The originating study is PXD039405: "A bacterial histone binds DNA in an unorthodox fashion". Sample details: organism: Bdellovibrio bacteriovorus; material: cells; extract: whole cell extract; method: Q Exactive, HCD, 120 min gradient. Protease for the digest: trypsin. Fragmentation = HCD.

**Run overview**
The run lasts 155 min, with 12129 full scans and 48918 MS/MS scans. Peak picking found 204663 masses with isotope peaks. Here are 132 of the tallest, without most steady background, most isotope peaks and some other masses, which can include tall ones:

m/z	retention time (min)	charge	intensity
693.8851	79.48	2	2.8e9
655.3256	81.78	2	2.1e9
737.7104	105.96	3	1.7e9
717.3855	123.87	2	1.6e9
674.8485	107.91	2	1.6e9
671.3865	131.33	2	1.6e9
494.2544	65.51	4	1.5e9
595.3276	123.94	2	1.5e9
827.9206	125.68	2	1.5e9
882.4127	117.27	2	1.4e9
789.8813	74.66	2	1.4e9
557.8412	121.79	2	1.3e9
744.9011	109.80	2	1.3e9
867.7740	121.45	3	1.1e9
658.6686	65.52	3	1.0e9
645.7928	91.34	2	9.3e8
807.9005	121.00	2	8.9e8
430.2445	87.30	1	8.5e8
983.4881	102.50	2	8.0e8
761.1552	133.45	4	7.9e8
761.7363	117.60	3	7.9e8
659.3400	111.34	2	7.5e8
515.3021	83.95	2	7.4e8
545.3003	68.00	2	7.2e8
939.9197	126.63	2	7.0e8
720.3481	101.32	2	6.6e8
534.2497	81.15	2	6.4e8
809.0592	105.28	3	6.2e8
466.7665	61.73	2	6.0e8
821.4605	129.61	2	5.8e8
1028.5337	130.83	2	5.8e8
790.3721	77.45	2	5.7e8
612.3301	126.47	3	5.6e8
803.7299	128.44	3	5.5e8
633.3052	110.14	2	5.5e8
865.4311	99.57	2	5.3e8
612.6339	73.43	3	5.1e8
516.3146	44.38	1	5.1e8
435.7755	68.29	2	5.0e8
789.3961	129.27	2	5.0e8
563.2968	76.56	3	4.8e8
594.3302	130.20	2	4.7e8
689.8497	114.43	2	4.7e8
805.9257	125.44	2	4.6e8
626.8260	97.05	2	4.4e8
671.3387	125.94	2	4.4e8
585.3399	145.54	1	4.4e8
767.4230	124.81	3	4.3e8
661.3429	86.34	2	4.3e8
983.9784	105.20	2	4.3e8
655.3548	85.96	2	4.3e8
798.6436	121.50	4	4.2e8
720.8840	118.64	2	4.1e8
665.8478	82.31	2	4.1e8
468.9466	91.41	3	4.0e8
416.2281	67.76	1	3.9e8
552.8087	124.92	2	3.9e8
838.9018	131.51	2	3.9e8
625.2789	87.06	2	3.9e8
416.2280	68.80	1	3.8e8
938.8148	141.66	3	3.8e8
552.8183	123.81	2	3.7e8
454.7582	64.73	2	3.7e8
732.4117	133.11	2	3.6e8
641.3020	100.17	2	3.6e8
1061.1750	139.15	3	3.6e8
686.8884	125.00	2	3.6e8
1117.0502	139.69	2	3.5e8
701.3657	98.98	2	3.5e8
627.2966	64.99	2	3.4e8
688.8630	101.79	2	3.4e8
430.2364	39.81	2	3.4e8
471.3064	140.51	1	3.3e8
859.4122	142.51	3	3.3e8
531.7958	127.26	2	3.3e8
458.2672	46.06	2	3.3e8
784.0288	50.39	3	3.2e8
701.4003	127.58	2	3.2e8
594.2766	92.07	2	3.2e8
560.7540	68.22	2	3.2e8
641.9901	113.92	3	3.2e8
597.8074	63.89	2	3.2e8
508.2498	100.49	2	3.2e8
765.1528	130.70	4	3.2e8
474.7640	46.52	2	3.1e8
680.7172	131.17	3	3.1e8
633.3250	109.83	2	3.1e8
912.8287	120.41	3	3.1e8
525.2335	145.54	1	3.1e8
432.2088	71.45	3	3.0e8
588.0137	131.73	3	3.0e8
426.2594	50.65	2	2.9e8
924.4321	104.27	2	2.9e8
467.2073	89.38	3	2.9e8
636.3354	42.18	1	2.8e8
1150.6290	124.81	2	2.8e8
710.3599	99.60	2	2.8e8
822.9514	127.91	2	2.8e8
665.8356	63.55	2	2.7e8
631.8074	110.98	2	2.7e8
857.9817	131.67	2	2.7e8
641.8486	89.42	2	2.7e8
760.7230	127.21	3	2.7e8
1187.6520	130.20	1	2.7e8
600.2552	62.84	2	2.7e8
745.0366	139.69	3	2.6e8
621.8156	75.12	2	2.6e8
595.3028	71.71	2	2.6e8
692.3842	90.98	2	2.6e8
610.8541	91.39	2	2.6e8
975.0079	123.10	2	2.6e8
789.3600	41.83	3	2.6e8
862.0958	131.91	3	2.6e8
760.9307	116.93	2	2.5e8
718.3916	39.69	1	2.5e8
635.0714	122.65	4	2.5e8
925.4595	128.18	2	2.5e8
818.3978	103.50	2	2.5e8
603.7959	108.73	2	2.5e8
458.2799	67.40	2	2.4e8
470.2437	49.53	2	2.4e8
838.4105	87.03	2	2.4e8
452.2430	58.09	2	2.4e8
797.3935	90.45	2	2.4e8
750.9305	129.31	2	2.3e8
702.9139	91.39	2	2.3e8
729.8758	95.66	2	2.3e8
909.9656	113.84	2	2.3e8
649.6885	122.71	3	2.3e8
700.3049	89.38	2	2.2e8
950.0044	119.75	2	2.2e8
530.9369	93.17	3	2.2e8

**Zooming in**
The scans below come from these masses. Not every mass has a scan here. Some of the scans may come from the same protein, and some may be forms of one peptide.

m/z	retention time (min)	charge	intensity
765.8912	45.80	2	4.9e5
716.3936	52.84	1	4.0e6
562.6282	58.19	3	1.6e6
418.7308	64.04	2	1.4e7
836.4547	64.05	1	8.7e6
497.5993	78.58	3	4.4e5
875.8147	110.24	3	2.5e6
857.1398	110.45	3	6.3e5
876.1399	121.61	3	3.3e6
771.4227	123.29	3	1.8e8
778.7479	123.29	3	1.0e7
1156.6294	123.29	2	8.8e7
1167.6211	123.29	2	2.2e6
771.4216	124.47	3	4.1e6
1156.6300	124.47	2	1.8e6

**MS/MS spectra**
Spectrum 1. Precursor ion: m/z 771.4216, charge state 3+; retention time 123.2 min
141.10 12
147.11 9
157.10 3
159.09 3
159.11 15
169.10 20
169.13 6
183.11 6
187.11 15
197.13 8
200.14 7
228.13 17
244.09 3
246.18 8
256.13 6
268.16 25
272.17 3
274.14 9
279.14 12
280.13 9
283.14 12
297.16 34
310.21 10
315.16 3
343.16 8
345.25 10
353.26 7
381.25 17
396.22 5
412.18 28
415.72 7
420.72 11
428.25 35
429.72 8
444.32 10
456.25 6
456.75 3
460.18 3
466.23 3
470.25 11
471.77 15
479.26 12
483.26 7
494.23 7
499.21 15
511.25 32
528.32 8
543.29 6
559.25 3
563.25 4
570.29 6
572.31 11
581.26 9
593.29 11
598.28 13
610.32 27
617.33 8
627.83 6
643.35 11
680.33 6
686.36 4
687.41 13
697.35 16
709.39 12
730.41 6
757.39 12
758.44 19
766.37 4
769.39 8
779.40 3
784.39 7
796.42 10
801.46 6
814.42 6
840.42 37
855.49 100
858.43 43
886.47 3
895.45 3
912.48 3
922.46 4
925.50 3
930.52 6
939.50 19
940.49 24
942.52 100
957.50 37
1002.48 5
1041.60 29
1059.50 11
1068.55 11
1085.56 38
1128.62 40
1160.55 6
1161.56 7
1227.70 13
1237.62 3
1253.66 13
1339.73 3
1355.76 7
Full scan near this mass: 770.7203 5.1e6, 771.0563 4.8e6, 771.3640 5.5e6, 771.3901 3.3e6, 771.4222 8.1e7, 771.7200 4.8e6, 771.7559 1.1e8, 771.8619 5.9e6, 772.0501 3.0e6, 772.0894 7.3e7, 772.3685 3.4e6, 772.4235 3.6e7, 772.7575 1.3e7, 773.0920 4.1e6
Candidates:
#1 APVIFDNTVQVSVSPANEVVVK	0.95
From: Large ribosomal subunit protein uL6 (rplF, Q6MJ27)
Explained peaks:
  141.10 a2
  147.11 y1
  159.11 VS-CO internal
  169.10 b2
  169.13 PV-CO internal
  187.11 VS internal
  197.13 PV internal
  200.14 VQ-CO internal
  228.13 VQ internal
  244.09 NE internal
  246.18 y2
  256.13 SPA internal
  268.16 b3
  274.14 SVS internal
  283.14 PAN internal
  297.16 NTV-H2O internal
  310.21 PVI internal
  315.16 NTV internal
  343.16 NEV internal
  345.25 y3
  353.26 a4
  381.25 b4
  412.18 PANE internal
  428.25 y8++
  444.32 y4
  471.77 y9++
  511.25 PANEV internal
  528.32 b5
  572.31 PVIFD internal
  610.32 PANEVV internal
  643.35 b6
  757.39 b7
  758.44 y7
  840.42 b8-H2O
  855.49 y8
  858.43 b8
  925.50 y9-NH3
  939.50 b9-H2O
  942.52 y9
  957.50 b9
  1041.60 y10
  1085.56 b10
  1128.62 y11
  1227.70 y12
  1253.66 b12-H2O
  1355.76 y13

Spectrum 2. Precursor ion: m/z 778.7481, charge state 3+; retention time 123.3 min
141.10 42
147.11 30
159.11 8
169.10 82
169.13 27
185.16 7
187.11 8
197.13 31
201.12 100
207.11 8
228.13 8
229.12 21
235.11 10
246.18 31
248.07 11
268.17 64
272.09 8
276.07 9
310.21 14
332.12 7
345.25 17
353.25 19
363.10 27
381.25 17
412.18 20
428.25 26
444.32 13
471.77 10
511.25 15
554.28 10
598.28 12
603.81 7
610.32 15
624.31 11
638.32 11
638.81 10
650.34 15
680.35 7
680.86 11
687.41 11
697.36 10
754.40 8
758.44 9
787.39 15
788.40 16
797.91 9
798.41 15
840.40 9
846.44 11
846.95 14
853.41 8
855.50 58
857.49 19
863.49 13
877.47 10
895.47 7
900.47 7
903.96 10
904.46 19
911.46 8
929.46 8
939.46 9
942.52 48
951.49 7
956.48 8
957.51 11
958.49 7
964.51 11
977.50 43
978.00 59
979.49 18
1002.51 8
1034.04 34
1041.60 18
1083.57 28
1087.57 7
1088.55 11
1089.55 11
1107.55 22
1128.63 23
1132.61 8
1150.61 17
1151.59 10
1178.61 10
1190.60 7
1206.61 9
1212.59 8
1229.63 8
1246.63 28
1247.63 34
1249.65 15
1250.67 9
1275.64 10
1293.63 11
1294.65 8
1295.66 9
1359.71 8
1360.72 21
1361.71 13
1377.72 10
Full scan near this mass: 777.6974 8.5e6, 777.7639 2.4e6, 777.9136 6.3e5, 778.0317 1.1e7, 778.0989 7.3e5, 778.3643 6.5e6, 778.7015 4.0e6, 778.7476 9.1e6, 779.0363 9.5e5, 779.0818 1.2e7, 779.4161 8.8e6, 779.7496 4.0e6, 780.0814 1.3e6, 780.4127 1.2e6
Candidates: not identified

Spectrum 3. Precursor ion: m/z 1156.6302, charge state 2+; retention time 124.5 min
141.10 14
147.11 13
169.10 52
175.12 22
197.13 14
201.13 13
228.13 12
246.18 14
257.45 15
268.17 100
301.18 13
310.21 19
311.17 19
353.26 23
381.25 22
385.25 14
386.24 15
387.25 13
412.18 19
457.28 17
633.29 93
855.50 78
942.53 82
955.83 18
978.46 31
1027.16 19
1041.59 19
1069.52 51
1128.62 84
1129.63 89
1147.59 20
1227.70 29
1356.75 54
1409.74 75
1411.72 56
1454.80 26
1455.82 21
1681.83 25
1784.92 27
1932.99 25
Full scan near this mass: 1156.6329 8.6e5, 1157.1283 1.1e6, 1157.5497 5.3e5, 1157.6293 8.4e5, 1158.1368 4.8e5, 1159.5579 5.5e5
Same neutral mass as scan 1, in a different charge state. Shared peaks include scan 1's b4, y1, y2, y8, y9, y10, y11 and y12.
Candidates:
#1 APVIFDNTVQVSVSPANEVVVK	0.99
From: Large ribosomal subunit protein uL6 (rplF, Q6MJ27)
Explained peaks:
  141.10 a2
  147.11 y1
  169.10 b2
  197.13 PV internal
  228.13 VQ internal
  246.18 y2
  268.17 b3
  310.21 PVI internal
  353.26 a4
  381.25 b4
  412.18 PANE internal
  457.28 PVIF internal
  855.50 y8
  942.53 y9
  1041.59 y10
  1128.62 y11
  1129.63 y11 isotope
  1227.70 y12
  1454.80 y14
  1784.92 y17

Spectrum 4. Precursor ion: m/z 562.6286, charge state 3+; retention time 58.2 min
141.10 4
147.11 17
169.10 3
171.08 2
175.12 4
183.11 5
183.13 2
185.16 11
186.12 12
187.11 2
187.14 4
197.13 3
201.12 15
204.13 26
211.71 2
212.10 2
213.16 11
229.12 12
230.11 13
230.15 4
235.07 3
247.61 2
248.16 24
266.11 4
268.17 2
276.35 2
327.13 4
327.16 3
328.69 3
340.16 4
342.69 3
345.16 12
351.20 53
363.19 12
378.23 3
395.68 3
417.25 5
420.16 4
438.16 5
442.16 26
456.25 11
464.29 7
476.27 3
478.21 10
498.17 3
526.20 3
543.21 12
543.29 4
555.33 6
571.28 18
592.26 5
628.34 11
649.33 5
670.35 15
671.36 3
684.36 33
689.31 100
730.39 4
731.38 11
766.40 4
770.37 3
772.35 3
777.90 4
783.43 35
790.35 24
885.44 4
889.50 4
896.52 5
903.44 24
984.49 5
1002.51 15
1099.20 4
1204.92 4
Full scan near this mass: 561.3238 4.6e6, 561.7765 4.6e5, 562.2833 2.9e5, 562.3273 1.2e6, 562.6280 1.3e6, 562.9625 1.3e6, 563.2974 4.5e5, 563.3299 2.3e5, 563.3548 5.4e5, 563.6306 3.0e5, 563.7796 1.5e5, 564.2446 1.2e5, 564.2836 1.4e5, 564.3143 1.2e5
Candidates:
#1 IDGNK(cam)VVLTPNDDTK	0.70
From: Large ribosomal subunit protein uL6 (rplF, Q6MJ27), if the peptide is right
Explained peaks:
  147.11 y1
  185.16 VL-CO internal
  201.12 a2
  212.10 PN internal
  213.16 VL internal
  229.12 b2
  230.15 y2-H2O
  248.16 y2
  327.13 PND internal
  342.69 b6++
  345.16 y6++
  363.19 y3
  395.68 y7++
  442.16 PNDD internal
  456.25 GNK(cam)V internal
  478.21 y4
  543.21 PNDDT internal
  592.26 y5
  684.36 b6
  689.31 y6
  766.40 b7-NH3
  772.35 y7-H2O
  777.90 y14-H2O++
  783.43 b7
  790.35 y7
  885.44 y8-H2O
  896.52 b8
  903.44 y8
  984.49 y9-H2O
  1002.51 y9

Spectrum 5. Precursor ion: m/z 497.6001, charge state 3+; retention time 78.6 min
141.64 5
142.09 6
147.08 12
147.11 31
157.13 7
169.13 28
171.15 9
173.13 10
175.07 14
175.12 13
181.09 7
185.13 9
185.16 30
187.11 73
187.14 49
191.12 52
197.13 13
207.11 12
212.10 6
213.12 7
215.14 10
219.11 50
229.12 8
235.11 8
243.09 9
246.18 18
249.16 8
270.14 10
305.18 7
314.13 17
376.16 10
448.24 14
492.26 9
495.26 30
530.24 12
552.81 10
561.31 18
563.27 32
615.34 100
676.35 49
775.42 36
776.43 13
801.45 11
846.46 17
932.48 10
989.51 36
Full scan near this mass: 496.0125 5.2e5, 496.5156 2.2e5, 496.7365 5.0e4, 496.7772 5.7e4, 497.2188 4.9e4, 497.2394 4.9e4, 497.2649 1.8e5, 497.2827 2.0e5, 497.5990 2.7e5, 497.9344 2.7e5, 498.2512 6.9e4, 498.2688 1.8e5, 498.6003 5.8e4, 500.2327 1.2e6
Candidates:
#1 SSLTIGMK(cm)PNVSAK	0.75
From: Large ribosomal subunit protein uL6 (rplF, Q6MJ27), if the peptide is right
Explained peaks:
  147.08 a2
  147.11 y1
  175.07 b2
  270.14 b3-H2O
  305.18 y3
  495.26 y9++
  615.34 y6
  801.45 y7
  932.48 y8
  989.51 y9

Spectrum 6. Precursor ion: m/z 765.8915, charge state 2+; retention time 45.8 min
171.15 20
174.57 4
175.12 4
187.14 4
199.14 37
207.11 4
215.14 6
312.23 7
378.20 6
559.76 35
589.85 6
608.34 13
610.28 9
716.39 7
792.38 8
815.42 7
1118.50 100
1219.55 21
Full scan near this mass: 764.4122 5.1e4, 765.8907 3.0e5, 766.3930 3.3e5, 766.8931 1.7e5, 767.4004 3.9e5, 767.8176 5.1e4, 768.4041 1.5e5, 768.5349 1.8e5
Candidates:
#1 VVLTPNDDTK(cam)ESR	0.35
From: Large ribosomal subunit protein uL6 (rplF, Q6MJ27), if the peptide is right
Explained peaks:
  171.15 a2
  175.12 y1
  187.14 LT-CO internal
  199.14 b2
  215.14 LT internal
  312.23 b3
  559.76 y9++
  610.28 y10++
  792.38 y6
  1118.50 y9
  1219.55 y10

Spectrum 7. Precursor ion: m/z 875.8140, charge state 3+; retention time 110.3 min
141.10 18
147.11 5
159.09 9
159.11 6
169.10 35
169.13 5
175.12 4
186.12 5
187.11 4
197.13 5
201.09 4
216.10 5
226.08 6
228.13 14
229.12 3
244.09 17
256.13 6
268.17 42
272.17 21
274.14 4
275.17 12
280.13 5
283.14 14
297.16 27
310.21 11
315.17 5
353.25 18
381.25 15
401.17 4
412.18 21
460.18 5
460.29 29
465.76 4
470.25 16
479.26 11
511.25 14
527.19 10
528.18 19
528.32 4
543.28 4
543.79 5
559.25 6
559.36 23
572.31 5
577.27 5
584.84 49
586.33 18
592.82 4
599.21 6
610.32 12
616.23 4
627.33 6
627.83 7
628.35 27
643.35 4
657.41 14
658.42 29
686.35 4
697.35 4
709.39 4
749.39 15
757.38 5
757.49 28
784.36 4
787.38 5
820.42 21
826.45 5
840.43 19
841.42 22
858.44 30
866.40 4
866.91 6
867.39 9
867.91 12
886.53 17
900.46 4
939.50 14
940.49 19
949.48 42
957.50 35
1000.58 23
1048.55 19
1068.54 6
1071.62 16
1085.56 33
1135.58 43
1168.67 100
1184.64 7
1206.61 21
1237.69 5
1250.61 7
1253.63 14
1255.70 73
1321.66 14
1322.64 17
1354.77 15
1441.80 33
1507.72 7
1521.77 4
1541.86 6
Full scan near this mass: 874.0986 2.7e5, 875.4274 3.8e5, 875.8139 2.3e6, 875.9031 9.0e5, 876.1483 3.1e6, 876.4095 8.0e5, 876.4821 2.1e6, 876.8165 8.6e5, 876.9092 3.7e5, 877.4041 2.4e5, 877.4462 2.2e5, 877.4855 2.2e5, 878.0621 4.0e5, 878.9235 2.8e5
Against scan 3, this peptide measures about 313.17 Da heavier. Shared peaks include scan 3's b2, b3, b4 and y1. Moved by the same mass: that scan's y2 to 559.36 (y5 here), y8 to 1168.67 (y11 here), y9 to 1255.70 (y12 here), y10 to 1354.77 (y13 here), y11 to 1441.80 (y14 here).
Candidates:
#1 APVIFDNTVQVSVSPANEVVVK(cam)GAK	0.50
#2 APVIFDNTVQVSVSPANEVVVKGAK(cam)	0.15
From: Large ribosomal subunit protein uL6 (rplF, Q6MJ27), if the peptide is right
Explained peaks (best match):
  141.10 a2
  147.11 y1
  159.11 VS-CO internal
  169.10 b2
  169.13 PV-CO internal
  187.11 VS internal
  197.13 PV internal
  216.10 NT internal
  226.08 NE-H2O internal
  228.13 VQ internal
  229.12 EV internal
  244.09 NE internal
  256.13 SPA internal
  268.17 b3
  274.14 SVS internal
  275.17 y3
  283.14 PAN internal
  297.16 NTV-H2O internal
  310.21 PVI internal
  315.17 NTV internal
  353.25 a4
  381.25 b4
  412.18 PANE internal
  460.29 y4
  511.25 PANEV internal
  528.32 b5
  559.36 y5
  572.31 PVIFD internal
  584.84 y11++
  610.32 PANEVV internal
  628.35 y12++
  643.35 b6
  658.42 y6
  686.35 PVIFDN internal
  757.38 b7
  757.49 y7
  826.45 y16-NH3++
  840.43 b8-H2O
  841.42 b8-NH3
  858.44 b8
  886.53 y8
  939.50 b9-H2O
  940.49 b9-NH3
  957.50 b9
  1000.58 y9
  1068.54 b10-NH3
  1071.62 y10
  1085.56 b10
  1168.67 y11
  1184.64 b11
  1237.69 y12-H2O
  1255.70 y12
  1354.77 y13
  1441.80 y14

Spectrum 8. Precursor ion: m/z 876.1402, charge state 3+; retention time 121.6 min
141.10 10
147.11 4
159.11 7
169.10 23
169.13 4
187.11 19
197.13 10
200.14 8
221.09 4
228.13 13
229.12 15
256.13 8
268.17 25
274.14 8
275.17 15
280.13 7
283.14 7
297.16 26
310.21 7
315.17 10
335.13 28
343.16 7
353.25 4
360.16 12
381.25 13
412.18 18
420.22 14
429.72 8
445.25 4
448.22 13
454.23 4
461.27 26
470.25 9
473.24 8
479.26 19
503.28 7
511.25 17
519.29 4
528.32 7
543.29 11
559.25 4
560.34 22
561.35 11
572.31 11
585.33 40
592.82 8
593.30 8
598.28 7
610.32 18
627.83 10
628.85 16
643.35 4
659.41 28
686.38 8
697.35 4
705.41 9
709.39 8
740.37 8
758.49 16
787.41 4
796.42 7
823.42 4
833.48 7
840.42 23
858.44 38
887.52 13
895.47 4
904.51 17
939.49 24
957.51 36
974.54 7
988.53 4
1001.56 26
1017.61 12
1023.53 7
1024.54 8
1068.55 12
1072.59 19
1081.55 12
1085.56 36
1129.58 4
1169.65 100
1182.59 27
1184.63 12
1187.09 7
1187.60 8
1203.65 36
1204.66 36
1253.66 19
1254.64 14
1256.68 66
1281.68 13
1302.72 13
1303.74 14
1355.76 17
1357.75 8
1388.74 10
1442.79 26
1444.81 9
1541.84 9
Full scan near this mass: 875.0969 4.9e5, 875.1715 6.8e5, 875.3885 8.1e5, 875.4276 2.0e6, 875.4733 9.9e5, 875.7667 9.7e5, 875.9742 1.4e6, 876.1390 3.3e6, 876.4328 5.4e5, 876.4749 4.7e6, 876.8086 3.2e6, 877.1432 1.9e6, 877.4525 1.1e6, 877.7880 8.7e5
Relative to scan 3, this peptide measures about 314.15 Da heavier. Shared peaks include that scan's b2, b3, b4 and y1. Shifted by that mass: that scan's y2 to 560.34 (y5 here), y8 to 1169.65 (y11 here), y9 to 1256.68 (y12 here), y10 to 1355.76 (y13 here), y11 to 1442.79 (y14 here).
Candidates:
#1 APVIFDNTVQVSVSPANEVVVK(cm)GAK	0.50
#2 PAVIFDNTVQVSVSPANEVVVK(cm)GAK	0.25
From: Large ribosomal subunit protein uL6 (rplF, Q6MJ27), if the peptide is right
Explained peaks (best match):
  141.10 a2
  147.11 y1
  159.11 VS-CO internal
  169.10 b2
  169.13 PV-CO internal
  187.11 VS internal
  197.13 PV internal
  200.14 y2-H2O
  228.13 VQ internal
  229.12 EV internal
  256.13 SPA internal
  268.17 b3
  274.14 SVS internal
  275.17 y3
  283.14 PAN internal
  297.16 NTV-H2O internal
  310.21 PVI internal
  315.17 NTV internal
  343.16 NEV internal
  353.25 a4
  381.25 b4
  412.18 PANE internal
  461.27 y4
  511.25 PANEV internal
  528.32 b5
  560.34 y5
  572.31 PVIFD internal
  585.33 y11++
  610.32 PANEVV internal
  628.85 y12++
  643.35 b6
  659.41 y6
  758.49 y7
  840.42 b8-H2O
  858.44 b8
  887.52 y8
  939.49 b9-H2O
  957.51 b9
  1001.56 y9
  1068.55 b10-NH3
  1072.59 y10
  1085.56 b10
  1169.65 y11
  1184.63 b11
  1253.66 b12-H2O
  1254.64 b12-NH3
  1256.68 y12
  1355.76 y13
  1442.79 y14
  1541.84 y15

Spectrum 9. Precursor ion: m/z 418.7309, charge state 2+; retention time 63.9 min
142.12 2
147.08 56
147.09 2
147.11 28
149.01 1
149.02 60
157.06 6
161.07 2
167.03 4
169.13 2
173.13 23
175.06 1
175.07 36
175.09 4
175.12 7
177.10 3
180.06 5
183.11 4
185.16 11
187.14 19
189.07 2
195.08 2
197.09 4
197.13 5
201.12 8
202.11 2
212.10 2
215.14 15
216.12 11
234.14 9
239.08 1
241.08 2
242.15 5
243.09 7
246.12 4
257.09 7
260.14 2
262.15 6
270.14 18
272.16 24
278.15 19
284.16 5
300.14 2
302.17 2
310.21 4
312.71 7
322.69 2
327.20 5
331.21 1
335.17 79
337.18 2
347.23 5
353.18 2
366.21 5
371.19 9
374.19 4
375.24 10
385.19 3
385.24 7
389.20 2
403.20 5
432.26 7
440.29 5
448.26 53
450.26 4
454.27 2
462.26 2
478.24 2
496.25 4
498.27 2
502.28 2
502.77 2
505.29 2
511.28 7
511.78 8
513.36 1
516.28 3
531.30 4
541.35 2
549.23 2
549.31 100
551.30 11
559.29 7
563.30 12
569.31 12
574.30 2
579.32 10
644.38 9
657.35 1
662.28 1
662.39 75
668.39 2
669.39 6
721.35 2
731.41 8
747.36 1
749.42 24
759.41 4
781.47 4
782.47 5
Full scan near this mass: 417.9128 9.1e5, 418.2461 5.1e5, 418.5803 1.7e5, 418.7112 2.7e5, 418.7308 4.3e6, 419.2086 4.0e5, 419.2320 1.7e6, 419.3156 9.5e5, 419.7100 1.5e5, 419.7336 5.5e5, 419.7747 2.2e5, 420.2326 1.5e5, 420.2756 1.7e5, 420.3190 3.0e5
Candidates:
#1 SSLTIGMK	0.99
From: Large ribosomal subunit protein uL6 (rplF, Q6MJ27)
Explained peaks:
  147.08 a2
  147.11 y1
  157.06 b2-H2O
  161.07 GM-CO internal
  173.13 SL-CO internal
  175.07 b2
  183.11 SL-H2O internal
  187.14 LT-CO internal
  189.07 GM internal
  197.13 LT-H2O internal
  201.12 SL internal
  215.14 LT internal
  216.12 y4-NH3++
  260.14 y2-H2O
  270.14 b3-H2O
  272.16 TIG internal
  278.15 y2
  284.16 SLT-H2O internal
  302.17 SLT internal
  322.69 y6-H2O++
  335.17 y3
  366.21 y7-H2O++
  371.19 b4-H2O
  385.24 LTIG internal
  389.20 b4
  403.20 TIGM internal
  448.26 y4
  531.30 y5-H2O
  549.31 y5
  644.38 y6-H2O
  662.39 y6
  731.41 y7-H2O
  749.42 y7

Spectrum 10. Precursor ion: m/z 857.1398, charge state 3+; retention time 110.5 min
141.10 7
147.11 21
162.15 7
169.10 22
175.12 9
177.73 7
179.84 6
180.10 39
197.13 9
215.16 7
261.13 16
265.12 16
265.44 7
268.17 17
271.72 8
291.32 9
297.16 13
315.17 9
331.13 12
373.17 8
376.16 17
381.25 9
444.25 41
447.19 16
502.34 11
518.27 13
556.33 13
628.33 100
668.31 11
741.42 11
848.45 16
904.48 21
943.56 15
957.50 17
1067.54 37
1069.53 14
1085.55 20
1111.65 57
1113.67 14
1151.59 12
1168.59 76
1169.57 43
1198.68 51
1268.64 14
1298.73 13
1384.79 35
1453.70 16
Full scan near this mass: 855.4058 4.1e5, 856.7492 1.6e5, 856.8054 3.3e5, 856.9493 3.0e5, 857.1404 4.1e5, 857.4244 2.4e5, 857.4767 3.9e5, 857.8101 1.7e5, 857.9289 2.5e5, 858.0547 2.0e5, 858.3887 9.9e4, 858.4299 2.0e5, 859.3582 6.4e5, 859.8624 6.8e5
Candidates:
#1 APVIFDNTVQVSVSPANEVVVKGAK with an M+1 precursor	0.90
From: Large ribosomal subunit protein uL6 (rplF, Q6MJ27)
Explained peaks:
  141.10 a2
  147.11 y1
  169.10 b2
  268.17 b3
  297.16 NTV-H2O internal
  315.17 NTV internal
  331.13 DNT internal
  381.25 b4
  502.34 y5
  556.33 y11++
  943.56 y9
  957.50 b9
  1067.54 b10-H2O
  1085.55 b10
  1111.65 y11
  1198.68 y12
  1384.79 y14

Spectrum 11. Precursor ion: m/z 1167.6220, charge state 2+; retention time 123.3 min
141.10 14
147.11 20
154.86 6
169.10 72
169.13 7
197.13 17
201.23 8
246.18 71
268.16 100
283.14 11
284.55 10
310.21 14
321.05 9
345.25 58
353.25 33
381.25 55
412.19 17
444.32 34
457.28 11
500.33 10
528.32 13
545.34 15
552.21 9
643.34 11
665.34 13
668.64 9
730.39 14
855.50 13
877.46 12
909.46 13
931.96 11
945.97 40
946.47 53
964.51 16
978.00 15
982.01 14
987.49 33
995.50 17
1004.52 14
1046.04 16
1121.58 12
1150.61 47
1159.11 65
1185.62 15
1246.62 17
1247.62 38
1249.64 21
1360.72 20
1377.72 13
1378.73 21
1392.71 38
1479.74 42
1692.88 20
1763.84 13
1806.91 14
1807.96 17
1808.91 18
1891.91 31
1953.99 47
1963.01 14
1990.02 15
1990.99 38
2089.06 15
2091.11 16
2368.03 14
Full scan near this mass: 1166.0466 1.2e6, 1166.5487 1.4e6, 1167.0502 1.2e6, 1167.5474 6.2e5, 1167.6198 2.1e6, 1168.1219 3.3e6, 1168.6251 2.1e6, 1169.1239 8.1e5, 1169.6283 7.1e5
Candidates: no confident match

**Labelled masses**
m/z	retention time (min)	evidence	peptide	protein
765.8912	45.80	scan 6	VVLTPNDDTK(cam)ESR (only a guess)	rplF, if the peptide is right
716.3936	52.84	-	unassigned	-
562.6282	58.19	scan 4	IDGNK(cam)VVLTPNDDTK (uncertain)	rplF, if the peptide is right
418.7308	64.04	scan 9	SSLTIGMK	rplF
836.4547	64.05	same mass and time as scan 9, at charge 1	SSLTIGMK	rplF
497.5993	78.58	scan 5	SSLTIGMK(cm)PNVSAK (uncertain)	rplF, if the peptide is right
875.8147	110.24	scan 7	APVIFDNTVQVSVSPANEVVVK(cam)GAK (uncertain)	rplF, if the peptide is right
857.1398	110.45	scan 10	APVIFDNTVQVSVSPANEVVVKGAK with an M+1 precursor	rplF
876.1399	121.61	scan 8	APVIFDNTVQVSVSPANEVVVK(cm)GAK (uncertain)	rplF, if the peptide is right
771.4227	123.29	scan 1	APVIFDNTVQVSVSPANEVVVK	rplF
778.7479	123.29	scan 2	unassigned	-
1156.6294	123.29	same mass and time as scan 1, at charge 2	APVIFDNTVQVSVSPANEVVVK	rplF
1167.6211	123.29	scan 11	unassigned	-
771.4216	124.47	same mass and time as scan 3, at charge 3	APVIFDNTVQVSVSPANEVVVK	rplF
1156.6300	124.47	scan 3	APVIFDNTVQVSVSPANEVVVK	rplF

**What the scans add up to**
- Scans 1, 3, 9 and 10: 3 peptides of Large ribosomal subunit protein uL6 (rplF, Q6MJ27). These scans cover residues 7-39 of its 180 residues. Scans 4, 5, 6, 7 and 8 may belong here too.